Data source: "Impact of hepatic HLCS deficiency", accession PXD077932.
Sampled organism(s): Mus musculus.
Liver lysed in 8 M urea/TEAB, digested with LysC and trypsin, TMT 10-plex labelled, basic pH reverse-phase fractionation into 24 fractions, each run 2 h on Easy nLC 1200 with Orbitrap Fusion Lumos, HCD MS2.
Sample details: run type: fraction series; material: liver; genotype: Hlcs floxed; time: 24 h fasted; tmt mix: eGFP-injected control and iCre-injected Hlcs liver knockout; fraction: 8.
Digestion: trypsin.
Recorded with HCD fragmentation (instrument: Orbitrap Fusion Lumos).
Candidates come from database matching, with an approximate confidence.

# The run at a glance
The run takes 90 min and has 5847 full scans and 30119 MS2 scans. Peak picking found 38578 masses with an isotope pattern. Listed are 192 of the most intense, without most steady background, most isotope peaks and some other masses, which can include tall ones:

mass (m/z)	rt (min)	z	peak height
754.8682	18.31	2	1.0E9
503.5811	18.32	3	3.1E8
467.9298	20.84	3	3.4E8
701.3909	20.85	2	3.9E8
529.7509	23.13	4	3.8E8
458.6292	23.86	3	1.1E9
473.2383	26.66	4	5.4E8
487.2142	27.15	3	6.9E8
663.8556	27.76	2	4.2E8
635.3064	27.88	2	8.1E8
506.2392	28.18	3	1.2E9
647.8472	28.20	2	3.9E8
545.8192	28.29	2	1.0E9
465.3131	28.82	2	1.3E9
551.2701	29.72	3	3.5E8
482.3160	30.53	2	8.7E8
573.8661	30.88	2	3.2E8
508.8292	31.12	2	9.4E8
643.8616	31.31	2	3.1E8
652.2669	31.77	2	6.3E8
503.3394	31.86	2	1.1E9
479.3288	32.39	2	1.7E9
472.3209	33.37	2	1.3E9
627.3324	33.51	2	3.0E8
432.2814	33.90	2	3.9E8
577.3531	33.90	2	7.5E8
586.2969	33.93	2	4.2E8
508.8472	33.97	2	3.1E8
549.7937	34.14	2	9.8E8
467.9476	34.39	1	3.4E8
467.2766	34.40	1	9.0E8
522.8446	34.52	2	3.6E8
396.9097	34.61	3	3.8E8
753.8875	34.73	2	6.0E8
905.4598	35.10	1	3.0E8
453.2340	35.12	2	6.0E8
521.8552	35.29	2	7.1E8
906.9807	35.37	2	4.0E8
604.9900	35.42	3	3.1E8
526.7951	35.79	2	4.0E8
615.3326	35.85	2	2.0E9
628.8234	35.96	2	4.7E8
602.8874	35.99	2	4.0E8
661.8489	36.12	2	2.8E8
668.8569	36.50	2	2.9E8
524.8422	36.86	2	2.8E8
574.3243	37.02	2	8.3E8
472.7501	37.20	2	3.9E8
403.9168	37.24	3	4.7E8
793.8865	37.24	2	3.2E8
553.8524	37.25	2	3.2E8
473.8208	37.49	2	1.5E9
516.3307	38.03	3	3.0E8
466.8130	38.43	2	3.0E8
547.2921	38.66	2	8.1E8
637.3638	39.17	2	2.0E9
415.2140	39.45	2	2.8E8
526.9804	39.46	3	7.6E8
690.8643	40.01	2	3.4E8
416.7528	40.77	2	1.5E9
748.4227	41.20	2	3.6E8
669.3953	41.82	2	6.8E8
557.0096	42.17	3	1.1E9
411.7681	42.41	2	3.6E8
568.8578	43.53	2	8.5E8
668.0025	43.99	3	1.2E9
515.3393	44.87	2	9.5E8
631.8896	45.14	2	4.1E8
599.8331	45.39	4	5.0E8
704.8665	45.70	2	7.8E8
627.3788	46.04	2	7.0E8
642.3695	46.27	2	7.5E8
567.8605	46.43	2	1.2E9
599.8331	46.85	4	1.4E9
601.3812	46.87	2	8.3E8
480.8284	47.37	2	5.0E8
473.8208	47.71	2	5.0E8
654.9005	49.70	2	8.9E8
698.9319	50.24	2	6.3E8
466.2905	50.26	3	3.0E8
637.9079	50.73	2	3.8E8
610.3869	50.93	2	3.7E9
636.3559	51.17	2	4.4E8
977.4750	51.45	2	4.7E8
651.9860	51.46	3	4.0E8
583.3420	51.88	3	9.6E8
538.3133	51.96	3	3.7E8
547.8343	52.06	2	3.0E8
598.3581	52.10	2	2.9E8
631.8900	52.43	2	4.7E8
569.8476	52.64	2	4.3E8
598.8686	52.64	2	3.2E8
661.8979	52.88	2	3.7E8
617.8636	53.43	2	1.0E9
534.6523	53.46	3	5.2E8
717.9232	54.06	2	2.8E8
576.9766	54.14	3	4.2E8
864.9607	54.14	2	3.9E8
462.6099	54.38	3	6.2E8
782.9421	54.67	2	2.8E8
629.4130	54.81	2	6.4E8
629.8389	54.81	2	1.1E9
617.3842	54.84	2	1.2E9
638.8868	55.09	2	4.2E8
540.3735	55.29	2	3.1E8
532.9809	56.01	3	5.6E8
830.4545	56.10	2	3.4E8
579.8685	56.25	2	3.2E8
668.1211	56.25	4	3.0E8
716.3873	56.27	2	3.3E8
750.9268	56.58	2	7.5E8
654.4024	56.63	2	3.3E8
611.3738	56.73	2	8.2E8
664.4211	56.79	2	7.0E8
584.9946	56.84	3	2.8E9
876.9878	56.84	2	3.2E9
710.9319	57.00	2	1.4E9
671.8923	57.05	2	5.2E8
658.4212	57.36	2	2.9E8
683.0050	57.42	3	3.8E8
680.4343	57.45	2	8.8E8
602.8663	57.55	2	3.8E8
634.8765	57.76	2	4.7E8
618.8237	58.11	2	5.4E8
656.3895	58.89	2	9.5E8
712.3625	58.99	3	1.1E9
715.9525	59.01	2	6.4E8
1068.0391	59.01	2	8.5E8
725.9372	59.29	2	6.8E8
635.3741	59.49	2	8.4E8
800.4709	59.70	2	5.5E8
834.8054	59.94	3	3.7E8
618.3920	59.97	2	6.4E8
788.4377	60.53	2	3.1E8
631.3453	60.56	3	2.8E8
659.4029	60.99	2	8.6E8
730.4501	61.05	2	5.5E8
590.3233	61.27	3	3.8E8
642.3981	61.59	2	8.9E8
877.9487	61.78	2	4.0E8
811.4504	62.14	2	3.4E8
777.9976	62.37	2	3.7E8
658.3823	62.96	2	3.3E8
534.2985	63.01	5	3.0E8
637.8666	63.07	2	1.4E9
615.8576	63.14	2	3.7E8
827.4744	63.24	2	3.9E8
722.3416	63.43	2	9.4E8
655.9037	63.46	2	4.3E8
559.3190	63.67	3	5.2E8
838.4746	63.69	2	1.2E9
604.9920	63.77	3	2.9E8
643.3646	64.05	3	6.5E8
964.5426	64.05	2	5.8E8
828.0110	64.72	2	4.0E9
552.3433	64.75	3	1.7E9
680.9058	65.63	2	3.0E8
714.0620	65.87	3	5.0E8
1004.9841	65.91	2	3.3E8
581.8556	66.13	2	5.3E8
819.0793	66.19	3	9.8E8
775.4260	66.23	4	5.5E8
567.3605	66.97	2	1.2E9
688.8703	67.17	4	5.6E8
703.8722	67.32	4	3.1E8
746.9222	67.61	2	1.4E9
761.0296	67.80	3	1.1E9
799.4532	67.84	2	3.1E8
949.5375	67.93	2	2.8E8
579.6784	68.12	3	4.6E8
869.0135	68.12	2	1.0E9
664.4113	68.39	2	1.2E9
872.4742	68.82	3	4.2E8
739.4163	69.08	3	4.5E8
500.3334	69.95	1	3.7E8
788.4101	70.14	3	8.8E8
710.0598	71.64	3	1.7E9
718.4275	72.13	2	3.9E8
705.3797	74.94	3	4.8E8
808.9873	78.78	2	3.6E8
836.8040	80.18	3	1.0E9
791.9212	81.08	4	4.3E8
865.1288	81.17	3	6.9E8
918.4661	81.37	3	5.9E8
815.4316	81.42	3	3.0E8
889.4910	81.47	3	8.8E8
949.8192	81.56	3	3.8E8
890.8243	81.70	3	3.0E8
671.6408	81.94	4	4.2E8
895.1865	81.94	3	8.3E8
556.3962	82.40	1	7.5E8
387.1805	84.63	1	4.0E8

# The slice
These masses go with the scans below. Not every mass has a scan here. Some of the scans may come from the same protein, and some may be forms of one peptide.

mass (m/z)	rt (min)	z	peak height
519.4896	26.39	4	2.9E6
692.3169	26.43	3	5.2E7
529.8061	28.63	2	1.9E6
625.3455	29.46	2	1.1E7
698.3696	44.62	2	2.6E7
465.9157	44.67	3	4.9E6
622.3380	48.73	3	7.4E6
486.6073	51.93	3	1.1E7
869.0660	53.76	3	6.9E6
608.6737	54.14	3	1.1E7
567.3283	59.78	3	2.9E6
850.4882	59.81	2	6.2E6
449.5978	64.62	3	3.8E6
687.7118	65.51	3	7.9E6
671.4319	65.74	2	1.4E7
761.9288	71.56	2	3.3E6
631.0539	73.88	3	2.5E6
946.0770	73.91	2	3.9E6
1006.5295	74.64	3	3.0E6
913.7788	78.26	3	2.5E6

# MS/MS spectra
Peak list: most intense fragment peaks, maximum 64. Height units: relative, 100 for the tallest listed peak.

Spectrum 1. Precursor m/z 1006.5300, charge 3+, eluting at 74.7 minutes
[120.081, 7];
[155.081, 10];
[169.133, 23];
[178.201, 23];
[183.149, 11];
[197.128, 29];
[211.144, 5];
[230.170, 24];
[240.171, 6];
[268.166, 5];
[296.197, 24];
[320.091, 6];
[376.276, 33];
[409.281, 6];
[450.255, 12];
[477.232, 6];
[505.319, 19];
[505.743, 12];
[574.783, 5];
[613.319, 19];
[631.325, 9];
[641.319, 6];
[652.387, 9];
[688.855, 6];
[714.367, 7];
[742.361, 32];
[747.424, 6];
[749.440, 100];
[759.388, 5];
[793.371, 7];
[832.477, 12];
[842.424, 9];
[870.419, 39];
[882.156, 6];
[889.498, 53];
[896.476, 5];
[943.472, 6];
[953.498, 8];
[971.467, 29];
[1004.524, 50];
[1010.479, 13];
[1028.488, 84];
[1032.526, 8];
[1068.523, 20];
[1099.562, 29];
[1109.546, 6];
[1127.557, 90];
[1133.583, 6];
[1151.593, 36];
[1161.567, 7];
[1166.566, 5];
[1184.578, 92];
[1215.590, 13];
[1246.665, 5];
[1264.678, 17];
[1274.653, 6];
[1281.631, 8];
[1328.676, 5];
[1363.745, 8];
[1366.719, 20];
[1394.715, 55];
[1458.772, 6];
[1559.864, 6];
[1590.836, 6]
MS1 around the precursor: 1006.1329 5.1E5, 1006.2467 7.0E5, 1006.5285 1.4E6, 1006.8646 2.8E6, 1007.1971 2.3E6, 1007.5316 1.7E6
Peptide: (tmt)-GYYEQTGVGPLPVVLFNGM(ox)PFEK(tmt) with an M+1 precursor
Estimated probability: 0.90
Protein: UDP-glucose:glycoprotein glucosyltransferase 1 (Uggt1, Q6P5E4)
Identified fragments: y4 = 749.440; b9 = 1184.578; b8 = 1127.557; b7 = 1028.488; b11 = 1394.715; y6-CH4SO = 889.498; b5 = 870.419; y1 = 376.276; b4 = 742.361; int(PV) = 197.128; b6 = 971.467; a8 = 1099.562; tag ion = 230.170; int(PVV) = 296.197; int(PV-CO) = 169.133; a11 = 1366.719; b3 = 613.319; y2 = 505.319; b7-H2O = 1010.479; b2 = 450.255; y5-CH4SO = 832.477; int(PL-CO) = 183.149; int(GP) = 155.081; a5 = 842.424; y3 = 652.387; y6 = 953.498; b10 = 1281.631; a4 = 714.367; F immonium = 120.081; int(LPVV) = 409.281; b8-H2O = 1109.546; b13 = 1590.836; a6 = 943.472; y5 = 896.476; int(GPL) = 268.166; b9-H2O = 1166.566; int(PL) = 211.144

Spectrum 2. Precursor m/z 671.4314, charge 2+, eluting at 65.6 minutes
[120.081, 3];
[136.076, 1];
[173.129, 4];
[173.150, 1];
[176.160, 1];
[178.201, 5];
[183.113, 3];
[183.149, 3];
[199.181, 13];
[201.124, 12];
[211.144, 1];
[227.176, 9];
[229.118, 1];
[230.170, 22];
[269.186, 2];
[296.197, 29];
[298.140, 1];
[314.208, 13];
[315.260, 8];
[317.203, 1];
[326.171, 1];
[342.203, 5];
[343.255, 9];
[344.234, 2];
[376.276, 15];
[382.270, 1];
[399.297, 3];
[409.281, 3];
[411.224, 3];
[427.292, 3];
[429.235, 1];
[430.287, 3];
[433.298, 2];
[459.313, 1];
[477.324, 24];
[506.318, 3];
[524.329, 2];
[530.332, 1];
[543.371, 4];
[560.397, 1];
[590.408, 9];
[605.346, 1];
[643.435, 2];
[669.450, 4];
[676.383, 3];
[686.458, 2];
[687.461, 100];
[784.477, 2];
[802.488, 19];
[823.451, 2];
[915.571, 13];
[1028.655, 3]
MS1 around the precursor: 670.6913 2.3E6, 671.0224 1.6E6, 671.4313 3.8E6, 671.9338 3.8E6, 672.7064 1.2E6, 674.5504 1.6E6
Peptide: ISIILDPLTK(tmt)
Estimated probability: 0.99
Protein: NADH-ubiquinone oxidoreductase chain 4 (Mtnd4, P03911)
Identified fragments: y4 = 687.461; b3-H2O = 296.197; y2 = 477.324; tag ion = 230.170; y5 = 802.488; y1 = 376.276; b3 = 314.208; y6 = 915.571; int(II-CO) = 199.181; b2 = 201.124; int(II) = 227.176; y3 = 590.408; int(ILD) = 342.203; a2 = 173.129; y4-H2O = 669.450; b2-H2O = 183.113; y7-NH3^2 = 506.318; y7 = 1028.655; b4 = 427.292; a4 = 399.297; b4-H2O = 409.281; int(PL-CO) = 183.149; y5-H2O = 784.477; int(LDP) = 326.171; int(PL) = 211.144; int(LD) = 229.118; y2-H2O = 459.313

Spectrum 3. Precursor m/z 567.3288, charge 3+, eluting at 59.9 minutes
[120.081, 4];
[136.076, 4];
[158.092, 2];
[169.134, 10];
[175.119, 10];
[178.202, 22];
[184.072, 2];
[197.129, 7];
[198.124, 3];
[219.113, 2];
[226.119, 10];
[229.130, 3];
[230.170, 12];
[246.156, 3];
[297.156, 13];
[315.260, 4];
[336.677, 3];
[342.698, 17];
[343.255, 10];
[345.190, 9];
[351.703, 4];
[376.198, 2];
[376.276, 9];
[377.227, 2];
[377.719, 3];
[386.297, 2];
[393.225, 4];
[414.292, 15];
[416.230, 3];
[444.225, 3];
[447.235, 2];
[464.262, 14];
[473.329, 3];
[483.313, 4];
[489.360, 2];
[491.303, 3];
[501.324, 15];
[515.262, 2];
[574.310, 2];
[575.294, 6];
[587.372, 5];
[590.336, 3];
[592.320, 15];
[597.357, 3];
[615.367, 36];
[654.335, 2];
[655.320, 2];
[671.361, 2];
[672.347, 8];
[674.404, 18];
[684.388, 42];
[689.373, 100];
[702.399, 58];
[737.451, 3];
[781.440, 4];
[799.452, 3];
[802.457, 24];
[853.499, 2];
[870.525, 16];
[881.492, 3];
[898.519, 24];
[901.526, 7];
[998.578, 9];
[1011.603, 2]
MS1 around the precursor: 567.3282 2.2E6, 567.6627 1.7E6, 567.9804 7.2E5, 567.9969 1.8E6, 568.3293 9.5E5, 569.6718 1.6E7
Peptide: (tmt)-LASNSPVLPQAFAR
Estimated probability: 0.99
Protein: 26S proteasome non-ATPase regulatory subunit 9 (Psmd9, Q9CR00)
Identified fragments: y6 = 689.373; b5 = 702.399; b5-H2O = 684.388; b4 = 615.367; y7 = 802.457; b7 = 898.519; a5 = 674.404; a7 = 870.525; b2 = 414.292; y5 = 592.320; b3 = 501.324; y4 = 464.262; int(PQA) = 297.156; tag ion = 230.170; b1 = 343.255; int(PQ) = 226.119; y1 = 175.119; int(PV-CO) = 169.134; y6^2 = 345.190; y9 = 998.578; y6-NH3 = 672.347; y8 = 901.526; int(PV) = 197.129; y5-NH3 = 575.294; a4 = 587.372; F immonium = 120.081; b3-H2O = 483.313; a1 = 315.260; y3 = 393.225; b6-H2O = 781.440; y2-NH3 = 229.130; b4-H2O = 597.357; b6 = 799.452; int(PQ-CO) = 198.124; y2 = 246.156; y6-NH3^2 = 336.677; int(PQAF) = 444.225; a3 = 473.329; b7-NH3 = 881.492; b8 = 1011.603; a2 = 386.297; y3-NH3 = 376.198; y4-NH3 = 447.235; int(PQAFA) = 515.262; int(AF) = 219.113; y1-NH3 = 158.092

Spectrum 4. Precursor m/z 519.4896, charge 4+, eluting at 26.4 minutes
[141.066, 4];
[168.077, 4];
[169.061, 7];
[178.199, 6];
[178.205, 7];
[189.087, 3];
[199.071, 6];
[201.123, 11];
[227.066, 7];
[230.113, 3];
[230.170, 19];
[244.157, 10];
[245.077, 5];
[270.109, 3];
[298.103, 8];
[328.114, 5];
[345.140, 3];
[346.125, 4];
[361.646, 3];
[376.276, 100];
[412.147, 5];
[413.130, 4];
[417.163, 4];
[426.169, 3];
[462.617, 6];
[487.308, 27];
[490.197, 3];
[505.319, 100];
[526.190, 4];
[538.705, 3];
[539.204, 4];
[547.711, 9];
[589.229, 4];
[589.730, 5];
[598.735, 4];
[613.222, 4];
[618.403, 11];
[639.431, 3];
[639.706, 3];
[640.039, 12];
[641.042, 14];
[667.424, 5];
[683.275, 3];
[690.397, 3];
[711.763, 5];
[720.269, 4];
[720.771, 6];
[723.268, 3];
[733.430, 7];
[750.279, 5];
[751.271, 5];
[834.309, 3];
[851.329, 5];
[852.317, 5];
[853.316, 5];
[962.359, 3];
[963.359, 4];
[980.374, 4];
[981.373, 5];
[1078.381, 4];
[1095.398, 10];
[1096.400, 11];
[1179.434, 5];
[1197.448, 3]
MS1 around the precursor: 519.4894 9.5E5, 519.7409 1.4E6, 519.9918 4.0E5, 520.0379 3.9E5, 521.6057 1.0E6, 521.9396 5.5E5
Peptide: QGEDNSHTQDTEDLEK(tmt)
Estimated probability: 0.90
Protein: Protein LYRIC (Mtdh, Q80WJ7)
Identified fragments: y1 = 376.276; y2 = 505.319; y2-H2O = 487.308; tag ion = 230.170; b10-NH3 13C = 1096.400; y3 = 618.403; y2-H2O^2 = 244.157; b10-NH3 = 1095.398; b10-H2O^2 = 547.711; b3-NH3 = 298.103; y4 = 733.430; b2-NH3 = 169.061; int(ED-H2O) = 227.066; b13-NH3^2 = 720.771; b7-H2O = 750.279; b7-NH3 = 751.271; int(DTE-H2O) = 328.114; b8-NH3 13C = 853.316; b4-H2O = 412.147; b8-NH3 = 852.317; int(ED) = 245.077; b8-H2O = 851.329; b6-H2O = 613.222; b13-H2O^2 = 720.269; int(DTE) = 346.125; b9-NH3 = 980.374; b5-H2O = 526.190; b2-H2O = 168.077; b11-NH3^2 = 598.735; b4-NH3 = 413.130; b8-H2O^2 = 426.169; int(TQD) = 345.140; int(TQ) = 230.113; b9-H2O^2 = 490.197

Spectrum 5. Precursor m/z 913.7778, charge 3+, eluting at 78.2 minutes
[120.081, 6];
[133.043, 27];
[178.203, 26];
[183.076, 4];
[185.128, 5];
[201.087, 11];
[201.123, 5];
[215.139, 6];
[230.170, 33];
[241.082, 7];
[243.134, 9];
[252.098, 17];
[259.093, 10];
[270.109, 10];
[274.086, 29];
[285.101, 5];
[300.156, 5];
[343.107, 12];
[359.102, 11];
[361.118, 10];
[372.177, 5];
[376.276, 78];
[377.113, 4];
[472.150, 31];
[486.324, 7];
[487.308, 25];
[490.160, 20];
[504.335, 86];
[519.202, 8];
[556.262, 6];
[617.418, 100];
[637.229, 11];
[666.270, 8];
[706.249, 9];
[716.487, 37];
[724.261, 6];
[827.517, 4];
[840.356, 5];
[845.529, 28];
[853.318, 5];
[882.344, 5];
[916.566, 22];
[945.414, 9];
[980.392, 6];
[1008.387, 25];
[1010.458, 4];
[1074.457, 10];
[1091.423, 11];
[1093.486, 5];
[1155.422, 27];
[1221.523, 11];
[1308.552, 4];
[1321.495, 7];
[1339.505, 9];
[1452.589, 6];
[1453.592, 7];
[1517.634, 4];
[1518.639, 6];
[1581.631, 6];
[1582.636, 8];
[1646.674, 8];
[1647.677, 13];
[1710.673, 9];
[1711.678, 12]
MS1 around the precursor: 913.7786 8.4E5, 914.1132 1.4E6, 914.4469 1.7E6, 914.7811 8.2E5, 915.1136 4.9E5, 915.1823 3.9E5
Peptide: (ac)-AC(cam)SEFSFHM(ox)PSLEELAEVLQK(tmt)
Estimated probability: 0.99
Protein: Ester hydrolase C11orf54 homolog (Q91V76)
Identified fragments: y3 = 617.418; y2 = 504.335; y1 = 376.276; y4 = 716.487; tag ion = 230.170; b4-H2O = 472.150; b2 = 274.086; y5 = 845.529; b9 = 1155.422; C(cam) immonium = 133.043; y2-NH3 = 487.308; b8 = 1008.387; y6 = 916.566; b4 = 490.160; b14-CH4SO 13C = 1647.677; b14 13C = 1711.678; b3-H2O = 343.107; int(C(cam)SE-H2O) = 359.102; int(AE) = 201.087; b5 = 637.229; b9-CH4SO = 1091.423; int(EE) = 259.093; b3 = 361.118; b14 = 1710.673; b11 = 1339.505; b6-H2O = 706.249; int(LE) = 243.134; b14-CH4SO = 1646.674; b13 13C = 1582.636; int(SFHM(ox)) = 519.202; b11-H2O = 1321.495; b12 13C = 1453.592; y2-H2O = 486.324; int(EE-H2O) = 241.082; b12 = 1452.589; int(LE-CO) = 215.139; b6 = 724.261; b13-CH4SO 13C = 1518.639; a8 = 980.392; b13 = 1581.631; int(PSLEE) = 556.262; F immonium = 120.081; b7-H2O = 853.318; int(HM(ox)) = 285.101; int(LEE) = 372.177; int(SL) = 201.123; int(AEV) = 300.156; int(LA) = 185.128; b13-CH4SO = 1517.634; y5-H2O = 827.517; int(C(cam)SE) = 377.113; int(AE-H2O) = 183.076

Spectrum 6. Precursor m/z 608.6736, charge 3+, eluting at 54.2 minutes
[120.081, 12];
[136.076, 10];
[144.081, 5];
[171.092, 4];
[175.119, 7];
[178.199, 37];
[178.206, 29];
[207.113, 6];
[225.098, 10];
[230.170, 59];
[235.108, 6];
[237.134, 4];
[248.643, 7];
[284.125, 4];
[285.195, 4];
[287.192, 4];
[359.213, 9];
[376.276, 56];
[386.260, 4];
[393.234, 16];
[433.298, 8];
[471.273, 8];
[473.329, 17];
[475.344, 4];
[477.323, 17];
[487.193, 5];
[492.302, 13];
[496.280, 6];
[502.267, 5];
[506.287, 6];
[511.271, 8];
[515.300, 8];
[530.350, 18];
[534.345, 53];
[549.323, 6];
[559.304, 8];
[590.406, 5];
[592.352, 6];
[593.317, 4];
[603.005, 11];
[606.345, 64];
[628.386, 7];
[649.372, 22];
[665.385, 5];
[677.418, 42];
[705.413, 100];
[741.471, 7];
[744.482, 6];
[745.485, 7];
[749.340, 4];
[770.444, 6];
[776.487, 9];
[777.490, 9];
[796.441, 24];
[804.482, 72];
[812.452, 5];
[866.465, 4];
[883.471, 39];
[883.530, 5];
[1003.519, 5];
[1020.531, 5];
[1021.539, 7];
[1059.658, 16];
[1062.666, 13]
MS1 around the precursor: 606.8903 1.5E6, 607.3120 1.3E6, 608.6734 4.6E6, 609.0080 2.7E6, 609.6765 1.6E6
Peptide: (tmt)-YVGGVVHSFDGTK(tmt)
Estimated probability: 0.99
Protein: Deoxyribonuclease TATDN1 (Tatdn1, Q6P8M1)
Identified fragments: b5 = 705.413; b6 = 804.482; b4 = 606.345; tag ion = 230.170; y1 = 376.276; y3 = 534.345; a5 = 677.418; y6 = 883.471; y5 = 796.441; y4 = 649.372; y2 = 477.323; b1 = 393.234; b2 = 492.302; F immonium = 120.081; Y immonium = 136.076; int(HS) = 225.098; a6 13C = 777.490; a6 = 776.487; b7^2 = 471.273; int(SF) = 235.108; int(SF-CO) = 207.113; b3 = 549.323; y7 = 1020.531; int(HSFD) = 487.193; int(VH) = 237.134

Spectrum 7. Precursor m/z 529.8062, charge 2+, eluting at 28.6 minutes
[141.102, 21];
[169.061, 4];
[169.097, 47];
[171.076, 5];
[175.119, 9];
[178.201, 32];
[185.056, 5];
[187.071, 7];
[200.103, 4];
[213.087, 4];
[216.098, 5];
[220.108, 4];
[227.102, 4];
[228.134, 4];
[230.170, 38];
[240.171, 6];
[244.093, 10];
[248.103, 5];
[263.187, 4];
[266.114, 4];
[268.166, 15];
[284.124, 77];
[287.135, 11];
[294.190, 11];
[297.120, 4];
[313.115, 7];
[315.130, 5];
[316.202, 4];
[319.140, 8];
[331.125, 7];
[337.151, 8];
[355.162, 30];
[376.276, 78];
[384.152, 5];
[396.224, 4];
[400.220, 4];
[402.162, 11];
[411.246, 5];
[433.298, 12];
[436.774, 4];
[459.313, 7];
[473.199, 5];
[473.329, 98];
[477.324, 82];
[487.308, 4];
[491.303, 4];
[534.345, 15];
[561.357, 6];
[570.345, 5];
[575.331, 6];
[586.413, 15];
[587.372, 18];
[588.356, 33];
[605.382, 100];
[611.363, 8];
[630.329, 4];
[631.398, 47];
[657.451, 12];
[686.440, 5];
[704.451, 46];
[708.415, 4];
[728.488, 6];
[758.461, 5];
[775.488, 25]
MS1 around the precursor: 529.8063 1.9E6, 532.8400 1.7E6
Peptide: GEGALPTGK(tmt)
Estimated probability: 0.99
Protein: Protein LYRIC (Mtdh, Q80WJ7)
Identified fragments: y1 = 376.276; y4 = 631.398; tag ion = 230.170; y3 = 534.345; y2 = 433.298; a4 = 287.135; b3 = 244.093; b2 = 187.071; b4 = 315.130; a3 = 216.098; y4^2 = 316.202; y7^2 = 436.774; b2-H2O = 169.061; b4-H2O = 297.120

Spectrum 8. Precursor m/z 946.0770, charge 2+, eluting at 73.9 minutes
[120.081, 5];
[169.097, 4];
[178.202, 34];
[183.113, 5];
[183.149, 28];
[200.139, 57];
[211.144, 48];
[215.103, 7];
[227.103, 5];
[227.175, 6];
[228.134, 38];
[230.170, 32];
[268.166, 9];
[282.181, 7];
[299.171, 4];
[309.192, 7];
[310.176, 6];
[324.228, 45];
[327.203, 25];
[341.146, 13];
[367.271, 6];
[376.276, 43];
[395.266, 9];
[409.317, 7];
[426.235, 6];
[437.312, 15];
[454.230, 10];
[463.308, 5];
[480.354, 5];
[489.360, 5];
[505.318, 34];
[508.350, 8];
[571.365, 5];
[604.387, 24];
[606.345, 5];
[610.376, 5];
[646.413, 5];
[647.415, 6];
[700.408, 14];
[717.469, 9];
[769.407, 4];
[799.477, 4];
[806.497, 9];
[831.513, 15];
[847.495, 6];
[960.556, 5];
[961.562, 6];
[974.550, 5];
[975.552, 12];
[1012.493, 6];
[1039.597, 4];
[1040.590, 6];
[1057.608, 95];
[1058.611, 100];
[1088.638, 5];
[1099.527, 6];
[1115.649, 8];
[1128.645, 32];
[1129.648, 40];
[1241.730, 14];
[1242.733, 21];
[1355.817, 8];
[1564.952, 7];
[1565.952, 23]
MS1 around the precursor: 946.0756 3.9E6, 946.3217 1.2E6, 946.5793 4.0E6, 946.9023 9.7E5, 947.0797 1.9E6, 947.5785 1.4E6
Peptide: NLVPLLLAPENLVEK(tmt)
Estimated probability: 0.99
Protein: Atlastin-2 (Atl2, Q6PA06)
Identified fragments: y7 13C = 1058.611; y7 = 1057.608; a2 = 200.139; int(PL) = 211.144; int(PLL) = 324.228; y1 = 376.276; y8 13C = 1129.648; b2 = 228.134; y2 = 505.318; tag ion = 230.170; y8 = 1128.645; int(PL-CO) = 183.149; b3 = 327.203; y3 = 604.387; y9 13C = 1242.733; y5 = 831.513; int(PLLL) = 437.312; y9 = 1241.730; int(PEN) = 341.146; int(PENL) = 454.230; y4 = 717.469; int(LLAP) = 395.266; int(PLLLA) = 508.350; b3-H2O = 309.192; int(LAP) = 282.181; y12 = 1564.952; b3-NH3 = 310.176; int(LL) = 227.175; y6 13C = 961.562; y7-NH3 = 1040.590; y6 = 960.556; int(PE) = 227.103; int(AP) = 169.097; y7-H2O = 1039.597

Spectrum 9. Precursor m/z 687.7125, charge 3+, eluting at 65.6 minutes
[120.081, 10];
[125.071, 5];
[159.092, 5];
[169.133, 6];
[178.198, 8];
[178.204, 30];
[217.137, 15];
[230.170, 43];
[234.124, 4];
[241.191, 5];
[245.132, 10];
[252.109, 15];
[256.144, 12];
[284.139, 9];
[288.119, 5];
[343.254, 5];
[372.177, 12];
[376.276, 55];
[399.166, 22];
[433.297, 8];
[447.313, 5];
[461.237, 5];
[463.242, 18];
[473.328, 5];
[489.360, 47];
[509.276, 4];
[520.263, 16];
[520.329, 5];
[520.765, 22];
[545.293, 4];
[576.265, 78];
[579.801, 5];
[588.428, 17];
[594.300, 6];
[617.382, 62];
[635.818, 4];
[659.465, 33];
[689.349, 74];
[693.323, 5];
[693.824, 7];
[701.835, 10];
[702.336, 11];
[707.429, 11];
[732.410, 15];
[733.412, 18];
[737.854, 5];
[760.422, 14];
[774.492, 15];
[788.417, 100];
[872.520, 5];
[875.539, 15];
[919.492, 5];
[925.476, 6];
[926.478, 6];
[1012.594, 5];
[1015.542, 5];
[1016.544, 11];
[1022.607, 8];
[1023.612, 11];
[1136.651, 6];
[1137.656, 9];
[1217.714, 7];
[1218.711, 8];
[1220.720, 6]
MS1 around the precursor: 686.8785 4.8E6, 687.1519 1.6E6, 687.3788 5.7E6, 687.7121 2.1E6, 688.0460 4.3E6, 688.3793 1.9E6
Peptide: (tmt)-AC(cam)DLVHNFTDAVIK(tmt)
Estimated probability: 0.99
Protein: a variant or close relative of Leukotriene-B4 omega-hydroxylase 3 (Cyp4f14, Q9EP75)
Identified fragments: b5 = 788.417; b3 = 576.265; b4 = 689.349; y1 = 376.276; y2 = 489.360; tag ion = 230.170; y4 = 659.465; b6^2 = 463.242; y3 = 588.428; b7^2 = 520.263; y6 = 875.539; int(HN) = 252.109; y5 = 774.492; a5 = 760.422; b10^2 13C = 702.336; b10^2 = 701.835; F immonium = 120.081; y7 = 1022.607; b10-NH3^2 13C = 693.824; y8 = 1136.651; b6 13C = 926.478; b6 = 925.476; int(TDA) = 288.119; b10-NH3^2 = 693.323; b2 = 461.237

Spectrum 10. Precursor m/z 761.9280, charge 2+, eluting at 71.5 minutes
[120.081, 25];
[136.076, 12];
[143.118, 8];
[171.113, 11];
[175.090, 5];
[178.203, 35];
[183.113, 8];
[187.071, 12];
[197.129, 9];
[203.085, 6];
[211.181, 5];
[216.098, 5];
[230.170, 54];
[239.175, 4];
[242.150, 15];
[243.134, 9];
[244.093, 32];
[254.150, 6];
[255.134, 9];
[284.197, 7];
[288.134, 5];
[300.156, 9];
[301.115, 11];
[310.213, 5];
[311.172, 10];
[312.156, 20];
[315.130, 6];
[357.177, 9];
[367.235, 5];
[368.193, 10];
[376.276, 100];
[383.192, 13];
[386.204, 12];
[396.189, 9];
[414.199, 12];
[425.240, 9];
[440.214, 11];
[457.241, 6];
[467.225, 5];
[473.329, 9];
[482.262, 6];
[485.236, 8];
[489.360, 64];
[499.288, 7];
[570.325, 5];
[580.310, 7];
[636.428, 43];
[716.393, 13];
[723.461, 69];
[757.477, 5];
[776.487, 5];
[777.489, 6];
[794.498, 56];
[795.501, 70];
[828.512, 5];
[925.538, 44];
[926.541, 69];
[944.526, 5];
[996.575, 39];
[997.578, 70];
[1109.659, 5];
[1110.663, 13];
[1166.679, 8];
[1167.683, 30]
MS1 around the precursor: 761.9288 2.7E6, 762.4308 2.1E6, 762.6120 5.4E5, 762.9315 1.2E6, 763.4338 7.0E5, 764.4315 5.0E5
Peptide: GGELGLAMASFLK(tmt)
Estimated probability: 0.99
Protein: Acyl-coenzyme A thioesterase 1 (Acot1, O55137) (or a close relative)
Identified fragments: y1 = 376.276; y4 = 723.461; y2 = 489.360; y5 = 794.498; tag ion = 230.170; y6 = 925.538; y3 = 636.428; y7 = 996.575; b3 = 244.093; F immonium = 120.081; int(GLA) = 242.150; int(GE) = 187.071; b5 = 414.199; a5 = 386.204; int(LG) = 171.113; b5-H2O = 396.189; b4 = 357.177; int(GEL) = 300.156; int(EL) = 243.134; int(LG-CO) = 143.118; y9 = 1166.679; int(LGL) = 284.197; b7-H2O = 580.310; int(AM) = 203.085; y5-H2O = 776.487; a3 = 216.098; int(AM-CO) = 175.090; y8 = 1109.659

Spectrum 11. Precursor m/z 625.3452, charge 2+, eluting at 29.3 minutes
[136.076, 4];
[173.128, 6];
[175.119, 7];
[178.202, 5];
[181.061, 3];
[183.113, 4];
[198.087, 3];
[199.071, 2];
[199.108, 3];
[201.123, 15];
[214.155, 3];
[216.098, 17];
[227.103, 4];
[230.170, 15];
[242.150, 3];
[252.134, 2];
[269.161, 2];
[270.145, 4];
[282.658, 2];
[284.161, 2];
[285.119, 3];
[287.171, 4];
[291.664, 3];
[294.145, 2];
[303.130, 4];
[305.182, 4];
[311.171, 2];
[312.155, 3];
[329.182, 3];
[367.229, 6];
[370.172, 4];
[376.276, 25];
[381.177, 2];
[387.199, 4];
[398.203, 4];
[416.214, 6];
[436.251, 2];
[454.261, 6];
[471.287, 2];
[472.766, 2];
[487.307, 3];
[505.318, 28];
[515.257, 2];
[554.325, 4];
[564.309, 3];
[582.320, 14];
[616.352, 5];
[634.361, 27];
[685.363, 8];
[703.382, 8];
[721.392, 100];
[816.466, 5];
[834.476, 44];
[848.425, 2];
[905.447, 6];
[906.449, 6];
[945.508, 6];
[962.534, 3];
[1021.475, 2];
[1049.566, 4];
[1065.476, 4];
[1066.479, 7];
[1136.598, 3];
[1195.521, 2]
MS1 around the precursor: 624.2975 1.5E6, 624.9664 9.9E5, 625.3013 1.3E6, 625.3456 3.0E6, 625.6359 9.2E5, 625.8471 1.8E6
Peptide: LSSQLSEEK(tmt)
Estimated probability: 0.99
Protein: Protein LYRIC (Mtdh, Q80WJ7)
Identified fragments: y4 = 721.392; y5 = 834.476; y2 = 505.318; y3 = 634.361; y1 = 376.276; int(SQ) = 216.098; tag ion = 230.170; b2 = 201.123; y4-H2O = 703.382; a2 = 173.128; y6-NH3 = 945.508; b4 = 416.214; y3-H2O = 616.352; y5-H2O = 816.466; b3-H2O = 270.145; y7 = 1049.566; int(SSQ) = 303.130; b4-H2O = 398.203; b2-H2O = 183.113; y2-H2O = 487.307; int(SSQ-H2O) = 285.119; y8 = 1136.598; int(SQL) = 329.182; int(QL) = 242.150; int(QL-CO) = 214.155; y6 = 962.534; int(SQ-H2O) = 198.087; int(SQL-H2O) = 311.171; y6-H2O^2 = 472.766

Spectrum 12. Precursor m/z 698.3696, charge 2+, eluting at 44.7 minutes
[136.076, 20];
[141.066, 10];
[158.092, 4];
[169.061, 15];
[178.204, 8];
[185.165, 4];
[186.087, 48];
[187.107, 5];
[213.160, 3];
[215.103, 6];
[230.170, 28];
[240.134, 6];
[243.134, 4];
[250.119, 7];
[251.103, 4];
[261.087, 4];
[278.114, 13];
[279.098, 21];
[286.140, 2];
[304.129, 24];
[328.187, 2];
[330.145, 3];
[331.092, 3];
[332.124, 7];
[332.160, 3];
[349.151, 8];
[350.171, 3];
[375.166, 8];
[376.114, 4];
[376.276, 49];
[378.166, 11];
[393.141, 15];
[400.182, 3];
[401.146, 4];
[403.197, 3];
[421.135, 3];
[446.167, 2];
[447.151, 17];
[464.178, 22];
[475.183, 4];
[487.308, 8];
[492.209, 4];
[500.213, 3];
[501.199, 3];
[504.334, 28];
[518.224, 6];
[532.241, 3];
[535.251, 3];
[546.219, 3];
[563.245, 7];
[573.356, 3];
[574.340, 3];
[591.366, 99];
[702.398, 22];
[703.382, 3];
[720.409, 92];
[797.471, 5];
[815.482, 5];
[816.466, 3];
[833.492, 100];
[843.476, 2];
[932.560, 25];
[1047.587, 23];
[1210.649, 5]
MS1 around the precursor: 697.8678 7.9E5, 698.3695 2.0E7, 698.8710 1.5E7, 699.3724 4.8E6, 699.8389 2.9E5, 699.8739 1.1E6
Peptide: ANYDVLESQK(tmt)
Estimated probability: 0.99
Protein: 26S proteasome non-ATPase regulatory subunit 9 (Psmd9, Q9CR00)
Identified fragments: y5 = 833.492; y3 = 591.366; y4 = 720.409; y1 = 376.276; b2 = 186.087; tag ion = 230.170; y2 = 504.334; y6 = 932.560; y7 = 1047.587; b4 = 464.178; y4-H2O = 702.398; int(YD) = 279.098; Y immonium = 136.076; b4-NH3 = 447.151; b2-NH3 = 169.061; int(NYD) = 393.141; int(NY) = 278.114; int(YDV) = 378.166; b3 = 349.151; y2-NH3 = 487.308; b5 = 563.245; b3-NH3 = 332.124; int(NY-CO) = 250.119; int(DV) = 215.103; y8 = 1210.649; int(DV-CO) = 187.107; y5-H2O = 815.482; int(LE) = 243.134; int(YD-CO) = 251.103; a2 = 158.092; int(NYDV) = 492.209; int(VL-CO) = 185.165; y4-NH3 = 703.382; y5-NH3 = 816.466; b5-NH3 = 546.219; y3-H2O = 573.356; a5 = 535.251; y3-NH3 = 574.340; int(VL) = 213.160; b4-H2O = 446.167; int(DVL) = 328.187

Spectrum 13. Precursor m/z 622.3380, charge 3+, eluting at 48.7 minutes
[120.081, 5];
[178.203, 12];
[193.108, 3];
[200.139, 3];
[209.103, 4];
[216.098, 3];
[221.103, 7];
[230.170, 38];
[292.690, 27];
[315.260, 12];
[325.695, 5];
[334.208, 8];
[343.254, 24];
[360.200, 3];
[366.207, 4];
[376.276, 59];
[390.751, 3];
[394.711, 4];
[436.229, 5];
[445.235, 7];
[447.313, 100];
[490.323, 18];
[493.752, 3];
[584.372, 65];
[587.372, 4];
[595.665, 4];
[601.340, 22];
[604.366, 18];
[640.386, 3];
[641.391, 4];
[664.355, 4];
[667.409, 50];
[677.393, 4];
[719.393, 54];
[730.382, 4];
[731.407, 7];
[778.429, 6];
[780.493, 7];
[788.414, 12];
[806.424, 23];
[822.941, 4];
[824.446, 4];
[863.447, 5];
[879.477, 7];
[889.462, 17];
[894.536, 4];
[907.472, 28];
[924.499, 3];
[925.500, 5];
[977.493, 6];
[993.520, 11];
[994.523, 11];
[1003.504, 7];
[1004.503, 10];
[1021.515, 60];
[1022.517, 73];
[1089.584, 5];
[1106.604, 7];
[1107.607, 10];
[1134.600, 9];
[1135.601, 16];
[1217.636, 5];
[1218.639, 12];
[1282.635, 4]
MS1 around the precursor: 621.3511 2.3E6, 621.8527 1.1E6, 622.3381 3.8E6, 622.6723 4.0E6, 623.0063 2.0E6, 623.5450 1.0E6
Peptide: (tmt)-IFNDSTNIM(ox)HAK(tmt)
Estimated probability: 0.99
Protein: Leukotriene-B4 omega-hydroxylase 3 (Cyp4f14, Q9EP75)
Identified fragments: y2 = 447.313; b7 13C = 1022.517; y3 = 584.372; b7 = 1021.515; y1 = 376.276; b4 = 719.393; y4-CH4SO = 667.409; tag ion = 230.170; b6 = 907.472; y3^2 = 292.690; b1 = 343.254; b5 = 806.424; b3 = 604.366; b2 = 490.323; b6-H2O = 889.462; a1 = 315.260; b5-H2O = 788.414; a7 13C = 994.523; a7 = 993.520; a8 13C = 1107.607; b8 = 1134.600; y4-CH4SO^2 = 334.208; a8 = 1106.604; a6 = 879.477; y4 = 731.407; y5-CH4SO = 780.493; b7-H2O = 1003.504; a5 = 778.429; F immonium = 120.081; b9-CH4SO = 1217.636; y6-CH4SO = 894.536; y4^2 = 366.207; int(HA) = 209.103; int(TN) = 216.098

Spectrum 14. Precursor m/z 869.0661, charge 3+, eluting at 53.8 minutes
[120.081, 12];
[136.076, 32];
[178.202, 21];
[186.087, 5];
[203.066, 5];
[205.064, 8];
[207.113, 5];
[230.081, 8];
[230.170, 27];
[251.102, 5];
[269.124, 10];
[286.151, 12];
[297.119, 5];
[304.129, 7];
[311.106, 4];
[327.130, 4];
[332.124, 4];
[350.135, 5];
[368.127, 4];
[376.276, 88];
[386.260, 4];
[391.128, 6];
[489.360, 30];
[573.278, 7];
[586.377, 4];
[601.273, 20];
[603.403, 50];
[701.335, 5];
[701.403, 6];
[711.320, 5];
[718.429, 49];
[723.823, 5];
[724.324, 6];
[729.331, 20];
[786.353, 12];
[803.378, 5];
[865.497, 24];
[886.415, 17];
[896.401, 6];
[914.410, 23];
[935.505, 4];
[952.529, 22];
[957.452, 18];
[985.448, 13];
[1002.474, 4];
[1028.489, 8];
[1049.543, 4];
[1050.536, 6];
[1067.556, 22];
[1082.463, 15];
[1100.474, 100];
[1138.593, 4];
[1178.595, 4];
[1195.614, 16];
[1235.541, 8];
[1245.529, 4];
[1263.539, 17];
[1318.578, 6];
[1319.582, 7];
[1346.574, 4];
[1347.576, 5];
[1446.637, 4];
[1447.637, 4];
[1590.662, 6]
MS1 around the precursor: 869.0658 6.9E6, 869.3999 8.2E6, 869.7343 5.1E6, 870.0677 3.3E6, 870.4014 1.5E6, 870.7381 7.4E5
Peptide: ERWEQGQADYM(ox)GADSFDNIK(tmt)
Estimated probability: 0.99
Protein: Glycogenin-1 (Gyg1, Q9R062)
Identified fragments: b9 = 1100.474; y1 = 376.276; y3 = 603.403; y4 = 718.429; Y immonium = 136.076; y2 = 489.360; tag ion = 230.170; y5 = 865.497; b7 = 914.410; y7 = 1067.556; y6 = 952.529; b5 = 729.331; b4 = 601.273; a8 = 957.452; b10 = 1263.539; a7 = 886.415; y9 = 1195.614; b9-H2O = 1082.463; b8 = 985.448; b6 = 786.353; F immonium = 120.081; b2 = 286.151; b2-NH3 = 269.124; int(M(ox)G) = 205.064; a10 = 1235.541; a4 = 573.278; y4-NH3 = 701.403; y7-NH3 = 1050.536; int(M(ox)GAD) = 391.128; b7-H2O = 896.401; a5 = 701.335; int(ADY) = 350.135; int(DS) = 203.066; int(QG) = 186.087; b11-CH4SO 13C = 1347.576; b5-H2O = 711.320; y8 = 1138.593; int(YM(ox)) = 311.106; y3-NH3 = 586.377; int(YM(ox)G) = 368.127; y9-NH3 = 1178.595; y6-NH3 = 935.505; b10-H2O = 1245.529; b11-CH4SO = 1346.574; y7-H2O = 1049.543

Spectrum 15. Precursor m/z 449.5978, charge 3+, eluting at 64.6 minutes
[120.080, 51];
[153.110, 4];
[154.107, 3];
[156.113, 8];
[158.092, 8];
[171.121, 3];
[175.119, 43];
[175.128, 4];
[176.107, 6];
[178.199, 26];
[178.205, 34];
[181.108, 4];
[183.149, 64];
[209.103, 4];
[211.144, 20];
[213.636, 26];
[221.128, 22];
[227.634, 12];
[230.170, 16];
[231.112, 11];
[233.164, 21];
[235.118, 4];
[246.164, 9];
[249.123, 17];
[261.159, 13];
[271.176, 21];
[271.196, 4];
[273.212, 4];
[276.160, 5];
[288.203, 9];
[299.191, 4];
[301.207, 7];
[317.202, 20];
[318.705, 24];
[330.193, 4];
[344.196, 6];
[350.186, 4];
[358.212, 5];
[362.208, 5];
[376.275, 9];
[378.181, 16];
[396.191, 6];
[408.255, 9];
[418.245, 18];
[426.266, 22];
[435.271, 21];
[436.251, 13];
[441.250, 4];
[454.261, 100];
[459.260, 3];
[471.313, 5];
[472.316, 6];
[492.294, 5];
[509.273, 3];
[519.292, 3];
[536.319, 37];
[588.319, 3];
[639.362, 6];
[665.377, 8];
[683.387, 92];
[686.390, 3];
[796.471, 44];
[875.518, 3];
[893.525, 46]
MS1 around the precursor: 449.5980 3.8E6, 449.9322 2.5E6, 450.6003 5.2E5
Peptide: (tmt)-AH(ox)PLFTFLR
Estimated probability: 0.70
Protein: Glutathione peroxidase 1 (Gpx1, P11352), if the peptide is right
Identified fragments: b2 = 454.261; y5 = 683.387; int(PL-CO) = 183.149; F immonium = 120.080; y7 = 893.525; y6 = 796.471; y1 = 175.119; y4 = 536.319; int(FT-CO) = 221.128; a2 = 426.266; y2-NH3 = 271.176; y3 = 435.271; int(LF-CO) = 233.164; int(PL) = 211.144; y3-NH3 = 418.245; int(FT) = 249.123; int(FTF-H2O) = 378.181; tag ion = 230.170; b2-H2O = 436.251; int(LF) = 261.159; b2^2 = 227.634; int(FT-H2O) = 231.112; y2 = 288.203; y1-NH3 = 158.092; y5-H2O = 665.377; b1 = 301.207; int(FTF) = 396.191; int(LFT-H2O) = 344.196; b3^2 = 276.160; int(PLF) = 358.212; int(LFT) = 362.208; a1 = 273.212; y4-NH3 = 519.292; int(PLFT) = 459.260; int(LFTF) = 509.273; y7-H2O = 875.518

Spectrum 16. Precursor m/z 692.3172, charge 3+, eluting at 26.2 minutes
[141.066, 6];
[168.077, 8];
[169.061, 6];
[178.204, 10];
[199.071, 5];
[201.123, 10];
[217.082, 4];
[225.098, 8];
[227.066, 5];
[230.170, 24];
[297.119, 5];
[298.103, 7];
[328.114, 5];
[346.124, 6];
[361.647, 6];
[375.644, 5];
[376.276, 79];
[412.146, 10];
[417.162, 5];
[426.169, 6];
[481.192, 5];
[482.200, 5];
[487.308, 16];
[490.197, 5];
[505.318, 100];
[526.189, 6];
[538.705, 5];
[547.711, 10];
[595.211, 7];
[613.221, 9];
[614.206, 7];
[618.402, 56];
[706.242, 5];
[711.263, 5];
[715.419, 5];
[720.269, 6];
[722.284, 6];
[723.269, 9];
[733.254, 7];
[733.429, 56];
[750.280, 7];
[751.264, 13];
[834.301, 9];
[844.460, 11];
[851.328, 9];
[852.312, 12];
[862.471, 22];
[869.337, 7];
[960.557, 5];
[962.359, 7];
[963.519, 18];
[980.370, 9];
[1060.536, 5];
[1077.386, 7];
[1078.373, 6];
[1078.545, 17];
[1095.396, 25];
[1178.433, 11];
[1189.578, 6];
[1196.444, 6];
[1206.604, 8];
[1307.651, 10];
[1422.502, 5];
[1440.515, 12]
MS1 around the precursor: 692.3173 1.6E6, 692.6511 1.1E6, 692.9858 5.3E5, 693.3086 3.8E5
Same neutral mass as scan 4, in a different charge state and at about the same time. Shared peaks include that scan's y1, y2, y3 and y4.
Peptide: QGEDNSHTQDTEDLEK(tmt)
Estimated probability: 0.99
Protein: Protein LYRIC (Mtdh, Q80WJ7)
Identified fragments: y2 = 505.318; y1 = 376.276; y4 = 733.429; y3 = 618.402; b10-NH3 = 1095.396; tag ion = 230.170; y5 = 862.471; y6 = 963.519; y7 = 1078.545; y2-H2O = 487.308; b7-NH3 = 751.264; b13-NH3 = 1440.515; b8-NH3 = 852.312; y5-H2O = 844.460; b4-H2O = 412.146; y9 = 1307.651; b10-H2O^2 = 547.711; b6-H2O = 613.221; b8-H2O = 851.328; b9-NH3 = 980.370; int(SH) = 225.098; y8 = 1206.604; b2-H2O = 168.077; b3-NH3 = 298.103; b6-NH3 = 614.206; b7-H2O = 750.280; b8 = 869.337; b2-NH3 = 169.061; b13-H2O^2 = 720.269; b8-H2O^2 = 426.169; y8-NH3 = 1189.578; b5-H2O = 526.189; int(DTE) = 346.124; b11-NH3 = 1196.444; int(HTQD) = 482.200; b7-H2O^2 = 375.644; int(DTE-H2O) = 328.114; int(DT-H2O) = 199.071; y4-H2O = 715.419; b3-H2O = 297.119; y7-H2O = 1060.536; b9-H2O^2 = 490.197; int(DT) = 217.082

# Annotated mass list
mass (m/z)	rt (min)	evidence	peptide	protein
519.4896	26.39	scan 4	QGEDNSHTQDTEDLEK(tmt)	Mtdh
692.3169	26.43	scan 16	QGEDNSHTQDTEDLEK(tmt)	Mtdh
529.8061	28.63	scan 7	GEGALPTGK(tmt)	Mtdh
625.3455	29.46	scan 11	LSSQLSEEK(tmt)	Mtdh
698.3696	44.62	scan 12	ANYDVLESQK(tmt)	Psmd9
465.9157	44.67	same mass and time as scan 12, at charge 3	ANYDVLESQK(tmt)	Psmd9
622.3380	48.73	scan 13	(tmt)-IFNDSTNIM(ox)HAK(tmt)	Cyp4f14
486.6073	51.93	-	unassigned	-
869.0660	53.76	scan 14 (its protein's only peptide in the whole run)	ERWEQGQADYM(ox)GADSFDNIK(tmt)	Gyg1 (rests on one peptide)
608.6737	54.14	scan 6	(tmt)-YVGGVVHSFDGTK(tmt)	Tatdn1
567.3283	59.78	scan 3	(tmt)-LASNSPVLPQAFAR	Psmd9
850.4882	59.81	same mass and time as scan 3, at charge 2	(tmt)-LASNSPVLPQAFAR	Psmd9
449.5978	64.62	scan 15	(tmt)-AH(ox)PLFTFLR (uncertain)	Gpx1, if the peptide is right
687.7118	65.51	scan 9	(tmt)-AC(cam)DLVHNFTDAVIK(tmt)	a variant or close relative of Cyp4f14
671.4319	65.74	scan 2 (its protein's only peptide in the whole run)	ISIILDPLTK(tmt)	Mtnd4 (rests on one peptide)
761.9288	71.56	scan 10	GGELGLAMASFLK(tmt)	Acot1 (or a close relative)
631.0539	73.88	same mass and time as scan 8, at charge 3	NLVPLLLAPENLVEK(tmt)	Atl2
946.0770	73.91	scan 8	NLVPLLLAPENLVEK(tmt)	Atl2
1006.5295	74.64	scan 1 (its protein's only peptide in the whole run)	(tmt)-GYYEQTGVGPLPVVLFNGM(ox)PFEK(tmt) with an M+1 precursor	Uggt1 (rests on one peptide)
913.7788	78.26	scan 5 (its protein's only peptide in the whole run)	(ac)-AC(cam)SEFSFHM(ox)PSLEELAEVLQK(tmt)	Ester hydrolase C11orf54 homolog (Q91V76) (rests on one peptide)

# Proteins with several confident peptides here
- Scans 3 and 12: 2 peptides of 26S proteasome non-ATPase regulatory subunit 9 (Psmd9, Q9CR00). These scans cover residues 39-48 and 124-137 of its 222 residues.
- Scans 4, 7, 11 and 16: 3 peptides of Protein LYRIC (Mtdh, Q80WJ7). These scans cover residues 292-300, 430-438 and 449-464 of its 579 residues.
- Scans 9 and 13: 2 peptides of Leukotriene-B4 omega-hydroxylase 3 (Cyp4f14, Q9EP75) or of its close relatives.